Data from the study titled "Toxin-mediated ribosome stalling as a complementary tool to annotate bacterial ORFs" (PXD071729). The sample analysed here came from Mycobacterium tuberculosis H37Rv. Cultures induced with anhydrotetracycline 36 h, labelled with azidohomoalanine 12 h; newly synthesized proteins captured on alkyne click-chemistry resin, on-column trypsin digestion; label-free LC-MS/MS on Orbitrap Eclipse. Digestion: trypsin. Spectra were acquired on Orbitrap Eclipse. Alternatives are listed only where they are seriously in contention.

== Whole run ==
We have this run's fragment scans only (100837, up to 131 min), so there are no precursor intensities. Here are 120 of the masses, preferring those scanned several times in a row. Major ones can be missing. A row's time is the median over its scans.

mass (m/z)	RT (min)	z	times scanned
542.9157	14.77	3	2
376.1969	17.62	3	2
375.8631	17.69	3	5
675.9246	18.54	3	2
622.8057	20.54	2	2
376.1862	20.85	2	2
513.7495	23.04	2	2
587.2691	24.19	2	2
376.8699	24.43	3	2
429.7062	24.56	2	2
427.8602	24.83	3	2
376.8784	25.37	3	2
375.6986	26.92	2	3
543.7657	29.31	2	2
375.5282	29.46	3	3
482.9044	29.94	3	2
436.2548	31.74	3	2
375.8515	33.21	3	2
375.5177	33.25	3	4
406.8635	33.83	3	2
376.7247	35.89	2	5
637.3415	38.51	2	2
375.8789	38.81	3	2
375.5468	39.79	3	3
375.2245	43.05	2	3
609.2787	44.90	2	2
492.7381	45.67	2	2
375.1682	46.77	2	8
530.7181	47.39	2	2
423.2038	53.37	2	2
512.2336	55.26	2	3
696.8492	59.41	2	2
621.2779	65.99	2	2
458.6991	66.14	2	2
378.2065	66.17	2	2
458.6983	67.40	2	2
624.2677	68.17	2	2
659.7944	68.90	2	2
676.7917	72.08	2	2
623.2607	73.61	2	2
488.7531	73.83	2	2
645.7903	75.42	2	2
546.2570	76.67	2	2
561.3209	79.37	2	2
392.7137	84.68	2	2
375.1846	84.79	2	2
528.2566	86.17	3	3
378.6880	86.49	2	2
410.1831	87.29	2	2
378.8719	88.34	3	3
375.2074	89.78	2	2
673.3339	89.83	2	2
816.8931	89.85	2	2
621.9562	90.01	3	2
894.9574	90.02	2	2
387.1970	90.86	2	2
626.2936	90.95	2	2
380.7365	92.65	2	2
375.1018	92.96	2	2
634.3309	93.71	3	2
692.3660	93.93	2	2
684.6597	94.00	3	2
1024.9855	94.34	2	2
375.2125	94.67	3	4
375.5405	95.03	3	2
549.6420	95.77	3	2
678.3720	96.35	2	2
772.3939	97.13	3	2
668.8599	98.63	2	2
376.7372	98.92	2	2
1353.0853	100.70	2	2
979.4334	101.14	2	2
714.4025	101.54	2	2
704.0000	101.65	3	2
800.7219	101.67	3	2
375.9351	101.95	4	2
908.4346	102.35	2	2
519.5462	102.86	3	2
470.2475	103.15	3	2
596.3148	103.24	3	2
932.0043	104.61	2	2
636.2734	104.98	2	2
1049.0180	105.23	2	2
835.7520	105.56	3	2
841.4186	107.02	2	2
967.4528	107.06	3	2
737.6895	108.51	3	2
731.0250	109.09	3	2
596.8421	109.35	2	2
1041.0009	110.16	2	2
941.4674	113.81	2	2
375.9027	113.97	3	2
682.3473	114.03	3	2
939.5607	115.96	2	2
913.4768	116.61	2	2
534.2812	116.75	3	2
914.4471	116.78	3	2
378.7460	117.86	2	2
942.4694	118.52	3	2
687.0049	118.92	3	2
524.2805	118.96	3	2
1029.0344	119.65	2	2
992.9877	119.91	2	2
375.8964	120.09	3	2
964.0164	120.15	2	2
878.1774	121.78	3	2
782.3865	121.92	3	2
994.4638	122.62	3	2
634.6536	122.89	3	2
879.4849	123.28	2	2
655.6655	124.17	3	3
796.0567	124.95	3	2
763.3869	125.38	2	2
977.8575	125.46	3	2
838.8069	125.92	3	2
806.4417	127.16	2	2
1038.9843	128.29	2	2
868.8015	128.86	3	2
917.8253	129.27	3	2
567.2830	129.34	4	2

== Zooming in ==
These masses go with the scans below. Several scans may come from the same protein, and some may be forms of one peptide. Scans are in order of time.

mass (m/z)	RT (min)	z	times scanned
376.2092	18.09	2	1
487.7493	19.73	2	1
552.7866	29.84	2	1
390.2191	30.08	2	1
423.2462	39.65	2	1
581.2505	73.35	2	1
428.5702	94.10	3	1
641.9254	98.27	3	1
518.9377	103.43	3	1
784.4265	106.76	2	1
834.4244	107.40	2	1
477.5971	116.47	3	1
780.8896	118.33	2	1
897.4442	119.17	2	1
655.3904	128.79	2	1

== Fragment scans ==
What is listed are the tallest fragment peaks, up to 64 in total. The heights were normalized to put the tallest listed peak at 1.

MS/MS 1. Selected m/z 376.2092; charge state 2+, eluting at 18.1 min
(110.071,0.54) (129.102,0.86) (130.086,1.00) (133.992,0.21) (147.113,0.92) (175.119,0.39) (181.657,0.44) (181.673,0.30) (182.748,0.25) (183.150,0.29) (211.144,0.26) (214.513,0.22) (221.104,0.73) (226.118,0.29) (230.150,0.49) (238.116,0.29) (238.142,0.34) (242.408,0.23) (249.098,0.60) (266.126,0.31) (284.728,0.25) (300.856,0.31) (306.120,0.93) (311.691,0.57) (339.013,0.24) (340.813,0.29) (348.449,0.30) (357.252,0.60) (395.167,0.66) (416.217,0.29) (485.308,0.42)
Fragment ions: 130.086 y1-NH3+, 306.120 b3-H2O+, 147.113 y1+, 129.102 y1-H2O+, 395.167 b4+, 357.252 y3+, 249.098 b2-H2O+, 311.691 y6++, 110.071 imm. H, 485.308 y5+, 266.126 int(HGA), 183.150 int(PI-CO), 226.118 int(GAP), 211.144 int(PI)
ID: EHGAPIK, probable, 95%

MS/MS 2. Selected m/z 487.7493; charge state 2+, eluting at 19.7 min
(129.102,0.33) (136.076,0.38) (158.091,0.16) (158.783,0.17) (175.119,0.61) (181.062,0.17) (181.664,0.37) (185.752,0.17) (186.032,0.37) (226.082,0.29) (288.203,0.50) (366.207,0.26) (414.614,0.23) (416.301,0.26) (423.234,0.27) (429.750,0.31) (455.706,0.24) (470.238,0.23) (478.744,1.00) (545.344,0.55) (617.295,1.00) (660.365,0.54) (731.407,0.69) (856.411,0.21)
Fragment ions: 478.744 parent-H2O++, 731.407 y6+, 175.119 y1+, 545.344 y4+, 660.365 y5+, 288.203 y2+, 226.082 b2-H2O+, 423.234 y7++, 416.301 y3+, 366.207 y6++, 158.091 y1-NH3+
ID: ENADEKIR, secure, 99%

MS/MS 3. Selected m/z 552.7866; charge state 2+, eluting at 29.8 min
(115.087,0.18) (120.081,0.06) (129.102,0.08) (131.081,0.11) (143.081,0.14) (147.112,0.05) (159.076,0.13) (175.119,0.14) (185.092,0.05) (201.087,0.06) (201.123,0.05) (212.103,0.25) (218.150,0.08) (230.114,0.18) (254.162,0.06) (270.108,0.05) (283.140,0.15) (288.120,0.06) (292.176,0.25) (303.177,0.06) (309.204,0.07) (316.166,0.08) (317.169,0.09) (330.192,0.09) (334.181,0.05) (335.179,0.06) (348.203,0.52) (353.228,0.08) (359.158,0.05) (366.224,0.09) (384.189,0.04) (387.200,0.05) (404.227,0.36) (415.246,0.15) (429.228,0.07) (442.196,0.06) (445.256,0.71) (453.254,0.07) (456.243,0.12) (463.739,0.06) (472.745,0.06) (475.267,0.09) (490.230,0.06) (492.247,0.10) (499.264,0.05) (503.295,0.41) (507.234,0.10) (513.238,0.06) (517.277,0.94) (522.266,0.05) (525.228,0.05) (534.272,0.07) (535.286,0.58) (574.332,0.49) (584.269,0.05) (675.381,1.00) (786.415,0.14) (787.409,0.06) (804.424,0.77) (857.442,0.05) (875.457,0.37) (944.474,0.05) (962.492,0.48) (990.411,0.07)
Fragment ions: 675.381 y6+, 804.424 y7+, 574.332 y5+, 962.492 y9+, 503.295 y4+, 875.457 y8+, 404.227 y3+, 212.103 b3-H2O+, 230.114 b3+, 115.087 a2+, 283.140 b4-H2O+, 175.119 y1+, 143.081 b2+, 786.415 y7-H2O+, 159.076 int(AS), 131.081 int(AS-CO), 429.228 y8-H2O++, 288.120 int(SAE), 201.087 int(AE), 513.238 b6-H2O+, 472.745 y9-H2O++, 303.177 y2+, 857.442 y8-H2O+, 387.200 y3-NH3+, 584.269 b7-H2O+, 944.474 y9-H2O+, 270.108 int(SAE-H2O), 201.123 int(VT), 359.158 int(ASAE)
ID: AASAETAVTQR, secure, 99%

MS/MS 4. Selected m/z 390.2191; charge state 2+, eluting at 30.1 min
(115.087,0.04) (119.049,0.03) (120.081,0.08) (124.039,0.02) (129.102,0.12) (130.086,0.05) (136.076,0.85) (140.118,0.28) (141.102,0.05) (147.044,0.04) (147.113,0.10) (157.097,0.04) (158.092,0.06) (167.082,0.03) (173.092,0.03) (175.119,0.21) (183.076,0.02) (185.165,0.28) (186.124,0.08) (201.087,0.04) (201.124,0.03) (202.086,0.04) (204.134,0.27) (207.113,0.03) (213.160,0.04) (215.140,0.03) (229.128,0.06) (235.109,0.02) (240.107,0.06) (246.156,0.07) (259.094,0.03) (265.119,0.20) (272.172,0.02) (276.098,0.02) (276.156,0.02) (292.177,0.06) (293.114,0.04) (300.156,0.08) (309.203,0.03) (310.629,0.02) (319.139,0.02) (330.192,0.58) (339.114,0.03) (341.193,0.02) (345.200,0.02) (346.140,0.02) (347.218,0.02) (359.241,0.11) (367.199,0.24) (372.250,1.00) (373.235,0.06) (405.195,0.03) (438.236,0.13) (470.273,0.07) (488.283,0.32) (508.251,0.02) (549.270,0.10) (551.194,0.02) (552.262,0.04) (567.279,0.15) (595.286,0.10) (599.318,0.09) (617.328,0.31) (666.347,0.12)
Fragment ions: 136.076 imm. Y, 185.165 a2+, 204.134 y2+, 367.199 y3+, 567.279 y5+, 438.236 y4+, 666.347 y6+, 129.102 y1-H2O+, 147.113 y1+, 549.270 y5-H2O+, 300.156 int(VEA), 186.124 y2-H2O+, 130.086 y1-NH3+, 213.160 b2+
ID: IVEAYGK, secure, 99%

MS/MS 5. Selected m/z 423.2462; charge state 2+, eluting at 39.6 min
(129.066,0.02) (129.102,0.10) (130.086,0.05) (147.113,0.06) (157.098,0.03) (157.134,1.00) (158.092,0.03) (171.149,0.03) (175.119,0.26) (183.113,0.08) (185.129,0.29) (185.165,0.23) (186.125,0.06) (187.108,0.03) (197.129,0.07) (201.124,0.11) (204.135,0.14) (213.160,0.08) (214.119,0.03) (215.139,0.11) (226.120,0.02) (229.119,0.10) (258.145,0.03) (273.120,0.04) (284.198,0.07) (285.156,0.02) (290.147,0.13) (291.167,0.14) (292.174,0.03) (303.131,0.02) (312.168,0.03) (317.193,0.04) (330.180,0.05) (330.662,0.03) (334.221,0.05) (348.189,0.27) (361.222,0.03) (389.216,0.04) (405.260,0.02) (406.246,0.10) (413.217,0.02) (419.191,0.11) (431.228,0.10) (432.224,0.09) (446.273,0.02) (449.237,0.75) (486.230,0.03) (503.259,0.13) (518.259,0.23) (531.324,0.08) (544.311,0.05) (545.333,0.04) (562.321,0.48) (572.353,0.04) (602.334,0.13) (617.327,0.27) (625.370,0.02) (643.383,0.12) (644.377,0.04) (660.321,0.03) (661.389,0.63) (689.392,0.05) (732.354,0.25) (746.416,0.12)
Fragment ions: 175.119 y1+, 746.416 y8+, 129.102 a2+, 531.324 y5+, 689.392 y7+, 158.092 y1-NH3+, 361.222 y3+, 157.098 b2+, 226.120 b3-H2O+
ID: VGSAGLSVR, probable, 90%
Further peaks fit a co-eluting peptide: AIVITGSGK/2 at m/z 423.26, with 147.113 y1+, 185.129 b2+, 204.135 y2+, 284.198 b3+, 291.167 y3+, 348.189 y4+, 449.237 y5+, 562.321 y6+, 661.389 y7+

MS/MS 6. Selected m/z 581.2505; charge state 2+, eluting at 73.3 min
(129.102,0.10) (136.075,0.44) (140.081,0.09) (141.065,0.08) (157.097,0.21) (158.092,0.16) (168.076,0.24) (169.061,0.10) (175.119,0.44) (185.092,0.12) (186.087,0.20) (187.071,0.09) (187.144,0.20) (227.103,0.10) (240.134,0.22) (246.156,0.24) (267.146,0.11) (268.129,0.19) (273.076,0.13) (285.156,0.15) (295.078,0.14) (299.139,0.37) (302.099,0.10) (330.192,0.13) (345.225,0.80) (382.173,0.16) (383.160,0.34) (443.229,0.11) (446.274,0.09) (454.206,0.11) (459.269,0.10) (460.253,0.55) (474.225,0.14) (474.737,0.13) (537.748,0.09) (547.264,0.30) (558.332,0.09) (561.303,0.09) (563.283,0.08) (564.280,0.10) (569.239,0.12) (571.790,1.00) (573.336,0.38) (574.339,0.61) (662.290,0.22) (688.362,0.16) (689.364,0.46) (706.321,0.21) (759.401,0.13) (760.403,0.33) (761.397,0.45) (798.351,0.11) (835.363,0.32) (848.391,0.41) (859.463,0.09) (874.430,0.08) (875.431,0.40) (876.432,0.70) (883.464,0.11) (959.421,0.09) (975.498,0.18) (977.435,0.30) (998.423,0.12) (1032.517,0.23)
Fragment ions: 175.119 y1+, 136.075 imm. Y, 299.139 a2+, 835.363 y7+, 246.156 y2+, 706.321 y6+, 158.092 y1-NH3+, 998.423 y8+
ID: YYEMVDDAR, probable, 95%

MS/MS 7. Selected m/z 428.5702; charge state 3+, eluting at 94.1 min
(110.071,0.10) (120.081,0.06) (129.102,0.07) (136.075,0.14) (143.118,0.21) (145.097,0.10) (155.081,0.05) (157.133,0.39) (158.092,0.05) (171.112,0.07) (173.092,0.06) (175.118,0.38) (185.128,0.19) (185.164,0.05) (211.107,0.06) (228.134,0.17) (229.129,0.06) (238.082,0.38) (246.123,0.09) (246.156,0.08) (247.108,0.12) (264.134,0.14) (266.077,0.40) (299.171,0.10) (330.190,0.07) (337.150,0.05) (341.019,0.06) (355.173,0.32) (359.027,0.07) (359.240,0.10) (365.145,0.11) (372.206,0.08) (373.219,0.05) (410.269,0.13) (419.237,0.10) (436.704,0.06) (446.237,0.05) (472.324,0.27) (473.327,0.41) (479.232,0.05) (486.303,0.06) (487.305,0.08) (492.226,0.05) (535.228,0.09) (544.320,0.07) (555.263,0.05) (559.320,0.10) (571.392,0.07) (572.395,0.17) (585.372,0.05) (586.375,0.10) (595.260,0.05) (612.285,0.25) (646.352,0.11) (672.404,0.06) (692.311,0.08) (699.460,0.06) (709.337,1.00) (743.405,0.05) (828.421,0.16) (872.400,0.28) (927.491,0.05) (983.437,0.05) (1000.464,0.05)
Fragment ions: 157.133 a2+, 185.128 b2+, 828.421 y7+, 110.071 imm. H, 129.102 y1-H2O+, 927.491 y8+
ID: ALTAVSDQTHIK, probable, 90%
Further peaks fit a co-eluting peptide: IAVQYPGQHDR/3 at m/z 428.56, with 175.118 y1+, 555.263 y4+, 612.285 y5+, 709.337 y6+, 872.400 y7+, 1000.464 y8+

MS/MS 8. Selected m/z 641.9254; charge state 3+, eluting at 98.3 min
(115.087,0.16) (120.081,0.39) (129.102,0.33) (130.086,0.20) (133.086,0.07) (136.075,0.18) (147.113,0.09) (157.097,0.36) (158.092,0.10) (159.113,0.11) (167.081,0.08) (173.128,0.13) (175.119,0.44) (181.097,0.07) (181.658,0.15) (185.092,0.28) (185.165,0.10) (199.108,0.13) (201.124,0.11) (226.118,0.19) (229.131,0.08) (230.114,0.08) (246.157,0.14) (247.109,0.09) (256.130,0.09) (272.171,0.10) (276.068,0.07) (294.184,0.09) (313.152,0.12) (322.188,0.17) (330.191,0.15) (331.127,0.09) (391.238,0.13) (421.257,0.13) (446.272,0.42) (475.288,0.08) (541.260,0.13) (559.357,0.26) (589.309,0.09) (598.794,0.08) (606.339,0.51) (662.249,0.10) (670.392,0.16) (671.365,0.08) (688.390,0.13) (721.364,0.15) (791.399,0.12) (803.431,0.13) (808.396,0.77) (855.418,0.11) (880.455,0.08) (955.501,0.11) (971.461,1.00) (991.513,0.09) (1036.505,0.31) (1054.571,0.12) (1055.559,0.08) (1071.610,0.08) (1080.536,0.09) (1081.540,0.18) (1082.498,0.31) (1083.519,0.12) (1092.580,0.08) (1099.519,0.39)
Fragment ions: -
ID: unidentified

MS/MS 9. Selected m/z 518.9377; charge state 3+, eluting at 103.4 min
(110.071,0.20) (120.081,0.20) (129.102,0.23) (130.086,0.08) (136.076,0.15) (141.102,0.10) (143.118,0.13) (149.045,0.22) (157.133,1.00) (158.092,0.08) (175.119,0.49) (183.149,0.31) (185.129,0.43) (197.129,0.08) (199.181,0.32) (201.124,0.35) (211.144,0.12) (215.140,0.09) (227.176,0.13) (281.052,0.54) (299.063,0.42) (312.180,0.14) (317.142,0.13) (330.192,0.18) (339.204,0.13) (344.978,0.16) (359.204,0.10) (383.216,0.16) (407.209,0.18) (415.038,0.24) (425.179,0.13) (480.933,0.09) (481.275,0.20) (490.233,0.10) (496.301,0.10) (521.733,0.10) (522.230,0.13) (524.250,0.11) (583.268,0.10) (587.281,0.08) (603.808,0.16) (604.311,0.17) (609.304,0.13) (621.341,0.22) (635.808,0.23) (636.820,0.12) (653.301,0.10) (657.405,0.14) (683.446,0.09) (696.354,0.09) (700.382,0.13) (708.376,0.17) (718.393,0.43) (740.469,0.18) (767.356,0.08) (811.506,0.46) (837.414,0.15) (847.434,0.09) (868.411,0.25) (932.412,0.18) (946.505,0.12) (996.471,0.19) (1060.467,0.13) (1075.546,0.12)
Fragment ions: 157.133 a2+, 175.119 y1+, 185.129 b2+, 718.393 y6+, 621.341 y5+, 110.071 imm. H, 407.209 y3+, 708.376 b7+, 604.311 y5-NH3+, 837.414 b8+, 700.382 y6-H2O+, 425.179 int(TGHE), 609.304 b6+, 1075.546 y9+, 946.505 y8+, 847.434 y7+, 158.092 y1-NH3+
ID: ALTGHEVEPTLTMR, secure, 99%
Further peaks fit a co-eluting peptide: AIVPLQC[Carbamidomethyl]EM[Oxidation]LAHR/3 at m/z 518.60, with 312.180 y2+, 383.216 y3+, 496.301 y4+, 932.412 y7+, 1060.467 y8+

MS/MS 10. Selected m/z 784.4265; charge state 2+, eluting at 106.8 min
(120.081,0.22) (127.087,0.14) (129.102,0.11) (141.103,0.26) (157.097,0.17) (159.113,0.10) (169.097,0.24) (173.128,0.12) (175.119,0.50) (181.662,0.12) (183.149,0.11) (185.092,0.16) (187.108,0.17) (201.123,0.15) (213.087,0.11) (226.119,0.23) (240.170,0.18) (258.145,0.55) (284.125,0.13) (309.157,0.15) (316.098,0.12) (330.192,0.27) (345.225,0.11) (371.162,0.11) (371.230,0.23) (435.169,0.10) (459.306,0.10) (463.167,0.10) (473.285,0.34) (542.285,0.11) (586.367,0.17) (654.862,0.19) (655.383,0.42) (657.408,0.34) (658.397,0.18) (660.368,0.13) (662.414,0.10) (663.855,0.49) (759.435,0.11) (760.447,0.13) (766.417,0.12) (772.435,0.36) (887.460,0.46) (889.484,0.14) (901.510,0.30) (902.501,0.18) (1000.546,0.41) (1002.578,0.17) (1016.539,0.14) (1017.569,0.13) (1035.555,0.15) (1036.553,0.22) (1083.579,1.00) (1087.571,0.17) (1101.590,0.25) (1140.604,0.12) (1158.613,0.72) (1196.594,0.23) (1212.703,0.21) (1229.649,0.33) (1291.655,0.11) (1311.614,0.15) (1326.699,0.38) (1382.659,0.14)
Fragment ions: 1083.579 y10-H2O+, 1158.613 y11+, 175.119 y1+, 663.855 y13++, 887.460 y8+, 1000.546 y9+, 1326.699 y13+, 772.435 y7+, 473.285 y4+, 657.408 y6+, 1229.649 y12+, 141.103 int(PA-CO), 1101.590 y10+, 169.097 int(PA), 226.119 int(PAG), 586.367 y5+, 1140.604 y11-H2O+
ID: AGLPAGTLDDAIGQLR, secure, 99%

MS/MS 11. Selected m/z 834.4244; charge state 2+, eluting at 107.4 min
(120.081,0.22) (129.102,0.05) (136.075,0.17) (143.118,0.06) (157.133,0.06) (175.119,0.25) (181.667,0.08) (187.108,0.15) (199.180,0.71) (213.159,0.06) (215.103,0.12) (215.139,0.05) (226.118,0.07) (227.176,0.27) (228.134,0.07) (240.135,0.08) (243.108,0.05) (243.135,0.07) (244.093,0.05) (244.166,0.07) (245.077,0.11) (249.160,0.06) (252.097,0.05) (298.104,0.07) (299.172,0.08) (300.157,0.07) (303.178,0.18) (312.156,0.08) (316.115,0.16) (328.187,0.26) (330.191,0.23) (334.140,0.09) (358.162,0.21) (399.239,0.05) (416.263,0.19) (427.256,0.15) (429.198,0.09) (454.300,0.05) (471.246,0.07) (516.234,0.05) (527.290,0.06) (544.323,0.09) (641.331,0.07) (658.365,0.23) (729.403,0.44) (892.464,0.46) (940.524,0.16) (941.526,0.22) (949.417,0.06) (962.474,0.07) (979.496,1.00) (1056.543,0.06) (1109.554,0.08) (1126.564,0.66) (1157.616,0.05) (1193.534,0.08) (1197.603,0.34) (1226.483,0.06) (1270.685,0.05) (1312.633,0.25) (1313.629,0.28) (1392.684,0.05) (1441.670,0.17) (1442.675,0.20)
Fragment ions: 979.496 y9+, 199.180 a2+, 1126.564 y10+, 892.464 y8+, 729.403 y7+, 1197.603 y11+, 1313.629 y12+ isotope, 227.176 b2+, 175.119 y1+, 1312.633 y12+, 658.365 y6+, 120.081 imm. F, 358.162 int(LED), 1442.675 y13+ isotope, 416.263 y4+, 303.178 y3+, 136.075 imm. Y, 1441.670 y13+, 316.115 int(EDA), 245.077 int(ED), 429.198 int(LEDA), 334.140 int(DAF), 544.323 y5+, 299.172 int(QLG), 641.331 y6-NH3+, 471.246 b4+, 243.135 int(LE), 298.104 int(EDA-H2O), 962.474 y9-NH3+, 527.290 y5-NH3+, 399.239 y4-NH3+, 243.108 int(NQ), 215.139 int(LE-CO)
ID: LLEDAFSYANQLGAR, secure, 99%

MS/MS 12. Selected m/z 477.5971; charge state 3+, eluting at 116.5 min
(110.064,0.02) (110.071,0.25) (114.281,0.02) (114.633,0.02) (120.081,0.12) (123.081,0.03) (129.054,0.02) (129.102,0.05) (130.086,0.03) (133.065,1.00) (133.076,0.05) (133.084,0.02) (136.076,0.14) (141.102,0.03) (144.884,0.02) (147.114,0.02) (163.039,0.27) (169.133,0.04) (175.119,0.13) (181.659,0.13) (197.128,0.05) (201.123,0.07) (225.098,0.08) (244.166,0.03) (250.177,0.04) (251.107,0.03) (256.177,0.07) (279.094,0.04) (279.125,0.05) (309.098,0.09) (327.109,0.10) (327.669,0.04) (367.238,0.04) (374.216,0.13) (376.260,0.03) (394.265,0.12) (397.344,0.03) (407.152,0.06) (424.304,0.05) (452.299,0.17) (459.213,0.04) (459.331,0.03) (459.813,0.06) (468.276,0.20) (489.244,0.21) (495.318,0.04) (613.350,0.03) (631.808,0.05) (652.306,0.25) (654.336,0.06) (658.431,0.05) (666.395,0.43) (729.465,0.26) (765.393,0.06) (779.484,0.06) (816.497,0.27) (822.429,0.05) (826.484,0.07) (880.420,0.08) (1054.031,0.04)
Fragment ions: 666.395 b6+, 652.306 y5+, 489.244 y4+, 452.299 b4+, 136.076 imm. Y, 374.216 y3+, 175.119 y1+, 120.081 b2-NH3++, 880.420 y7+, 256.177 b2+, 779.484 b7+, 765.393 y6+, 424.304 a4+
ID: RVPVVDIYDAQR, secure, 99%

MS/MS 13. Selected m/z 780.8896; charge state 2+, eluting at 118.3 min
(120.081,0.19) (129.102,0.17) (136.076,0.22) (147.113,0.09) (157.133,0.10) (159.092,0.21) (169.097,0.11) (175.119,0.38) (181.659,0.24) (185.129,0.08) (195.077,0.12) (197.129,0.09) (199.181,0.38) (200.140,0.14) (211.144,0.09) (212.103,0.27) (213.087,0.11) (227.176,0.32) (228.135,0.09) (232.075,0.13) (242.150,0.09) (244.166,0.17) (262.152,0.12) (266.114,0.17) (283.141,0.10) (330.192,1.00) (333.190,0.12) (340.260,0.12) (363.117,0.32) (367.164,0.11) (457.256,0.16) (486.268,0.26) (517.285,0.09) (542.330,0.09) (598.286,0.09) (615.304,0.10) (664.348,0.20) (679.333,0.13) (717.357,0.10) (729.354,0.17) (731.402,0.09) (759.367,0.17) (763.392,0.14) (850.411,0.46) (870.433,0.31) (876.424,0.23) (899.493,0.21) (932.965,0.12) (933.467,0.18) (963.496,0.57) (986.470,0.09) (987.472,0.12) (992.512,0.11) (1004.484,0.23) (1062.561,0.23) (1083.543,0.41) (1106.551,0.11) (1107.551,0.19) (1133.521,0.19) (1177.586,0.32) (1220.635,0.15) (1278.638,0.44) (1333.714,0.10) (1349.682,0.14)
Fragment ions: 963.496 y9+, 850.411 y8+, 1278.638 y12+, 175.119 y1+, 1177.586 y11+, 212.103 b2+, 1062.561 y10+, 664.348 y6+, 266.114 b3-NH3+, 1349.682 y13+, 333.190 y3+, 195.077 b2-NH3+, 262.152 y2+, 367.164 b4-NH3+, 283.141 b3+, 598.286 b6+
ID: NPATDVLADMVTASR, secure, 99%
Further peaks fit a co-eluting peptide: IILLNSEFSGPQIK/2 at m/z 779.95, with 147.113 y1+, 227.176 b2+, 340.260 b3+, 542.330 y5+, 992.512 y9+, 1106.551 y10+

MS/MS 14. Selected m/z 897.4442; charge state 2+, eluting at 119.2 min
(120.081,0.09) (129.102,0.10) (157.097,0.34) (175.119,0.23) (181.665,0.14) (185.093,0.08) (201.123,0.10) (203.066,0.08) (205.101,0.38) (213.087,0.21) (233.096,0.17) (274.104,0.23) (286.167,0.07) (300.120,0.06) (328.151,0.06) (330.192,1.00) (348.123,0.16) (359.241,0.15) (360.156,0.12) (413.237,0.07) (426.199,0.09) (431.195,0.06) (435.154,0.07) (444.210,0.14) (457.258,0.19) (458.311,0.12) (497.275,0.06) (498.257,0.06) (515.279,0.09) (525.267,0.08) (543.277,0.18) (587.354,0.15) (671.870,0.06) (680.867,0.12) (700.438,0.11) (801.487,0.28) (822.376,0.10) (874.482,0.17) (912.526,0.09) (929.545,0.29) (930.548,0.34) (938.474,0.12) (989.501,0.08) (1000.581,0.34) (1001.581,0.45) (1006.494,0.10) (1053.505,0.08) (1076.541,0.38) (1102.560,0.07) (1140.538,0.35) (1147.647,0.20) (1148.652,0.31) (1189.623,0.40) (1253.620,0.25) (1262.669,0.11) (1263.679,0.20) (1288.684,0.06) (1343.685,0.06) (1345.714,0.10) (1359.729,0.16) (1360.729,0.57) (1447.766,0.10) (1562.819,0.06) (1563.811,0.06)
Fragment ions: 205.101 a2+, 1000.581 y9+, 929.545 y8+, 801.487 y7+, 175.119 y1+, 1147.647 y10+, 233.096 b2+, 348.123 b3+, 1359.729 y12+, 587.354 y5+, 359.241 y3+, 360.156 int(PDF), 458.311 y4+, 1262.669 y11+, 700.438 y6+, 120.081 imm. F, 912.526 y8-NH3+, 435.154 b4+, 431.195 int(PDFA), 300.120 int(DSP)
ID: TMDSPDFAQTIEVAIR, secure, 99%

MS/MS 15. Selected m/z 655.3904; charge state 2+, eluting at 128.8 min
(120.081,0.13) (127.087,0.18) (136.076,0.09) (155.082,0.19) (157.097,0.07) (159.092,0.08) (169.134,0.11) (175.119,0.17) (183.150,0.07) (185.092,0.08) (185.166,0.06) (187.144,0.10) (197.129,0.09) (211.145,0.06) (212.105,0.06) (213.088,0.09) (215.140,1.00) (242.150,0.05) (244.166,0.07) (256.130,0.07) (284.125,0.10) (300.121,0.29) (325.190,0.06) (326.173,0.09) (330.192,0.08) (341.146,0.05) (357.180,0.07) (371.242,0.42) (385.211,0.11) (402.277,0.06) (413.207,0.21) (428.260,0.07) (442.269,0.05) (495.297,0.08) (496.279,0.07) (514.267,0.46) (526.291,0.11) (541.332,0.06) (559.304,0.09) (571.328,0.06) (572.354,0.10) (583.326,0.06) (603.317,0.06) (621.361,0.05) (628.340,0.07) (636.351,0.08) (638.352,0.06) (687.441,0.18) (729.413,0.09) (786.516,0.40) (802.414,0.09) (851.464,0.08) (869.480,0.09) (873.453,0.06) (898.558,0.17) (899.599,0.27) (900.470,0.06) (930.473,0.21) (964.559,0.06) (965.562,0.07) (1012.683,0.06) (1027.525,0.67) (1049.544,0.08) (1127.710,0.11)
Fragment ions: 215.140 y2+, 869.480 b8+, 197.129 y2-H2O+, 851.464 b8-H2O+, 495.297 b5-H2O+, 965.562 b9-H2O+ isotope, 496.279 b5-NH3+, 964.559 b9-H2O+, 242.150 b2+
ID: QLATVIDQLLPV, probable, 90%

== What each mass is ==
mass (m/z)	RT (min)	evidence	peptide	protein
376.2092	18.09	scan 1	EHGAPIK	nrdE
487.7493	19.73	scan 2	ENADEKIR	nrdE
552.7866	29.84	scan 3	AASAETAVTQR	Conserved protein (O06315)
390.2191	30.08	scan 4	IVEAYGK	VWA domain-containing protein (P71923)
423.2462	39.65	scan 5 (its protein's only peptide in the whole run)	VGSAGLSVR	Rv1417 (rests on one peptide)
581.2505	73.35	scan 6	YYEMVDDAR	nrdE
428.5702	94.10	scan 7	ALTAVSDQTHIK	nrdE
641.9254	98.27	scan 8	no label	-
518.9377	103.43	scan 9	ALTGHEVEPTLTMR	pstP
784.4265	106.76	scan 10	AGLPAGTLDDAIGQLR	pstP
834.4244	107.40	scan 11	LLEDAFSYANQLGAR	nrdE
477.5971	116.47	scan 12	RVPVVDIYDAQR	Rv1747
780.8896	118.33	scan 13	NPATDVLADMVTASR	VWA domain-containing protein (P71923)
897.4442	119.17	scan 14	TMDSPDFAQTIEVAIR	nrdE
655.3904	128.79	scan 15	QLATVIDQLLPV	VWA domain-containing protein (P71923)

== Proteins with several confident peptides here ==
- Scans 1, 2, 6, 7, 11 and 14: 6 peptides of Ribonucleoside-diphosphate reductase subunit alpha (nrdE, P9WH75). These scans cover residues 227-233, 248-262, 286-293, 342-350 and 436-463 of its 725 residues.
- Scans 4, 13 and 15: 3 peptides of VWA domain-containing protein (Rv2425c, P71923). These scans cover residues 142-148, 418-432 and 469-480 of its 480 residues.
- Scans 9 and 10: 2 peptides of Serine/threonine protein phosphatase PstP (pstP, P9WHW5). These scans cover residues 165-178 and 398-413 of its 514 residues.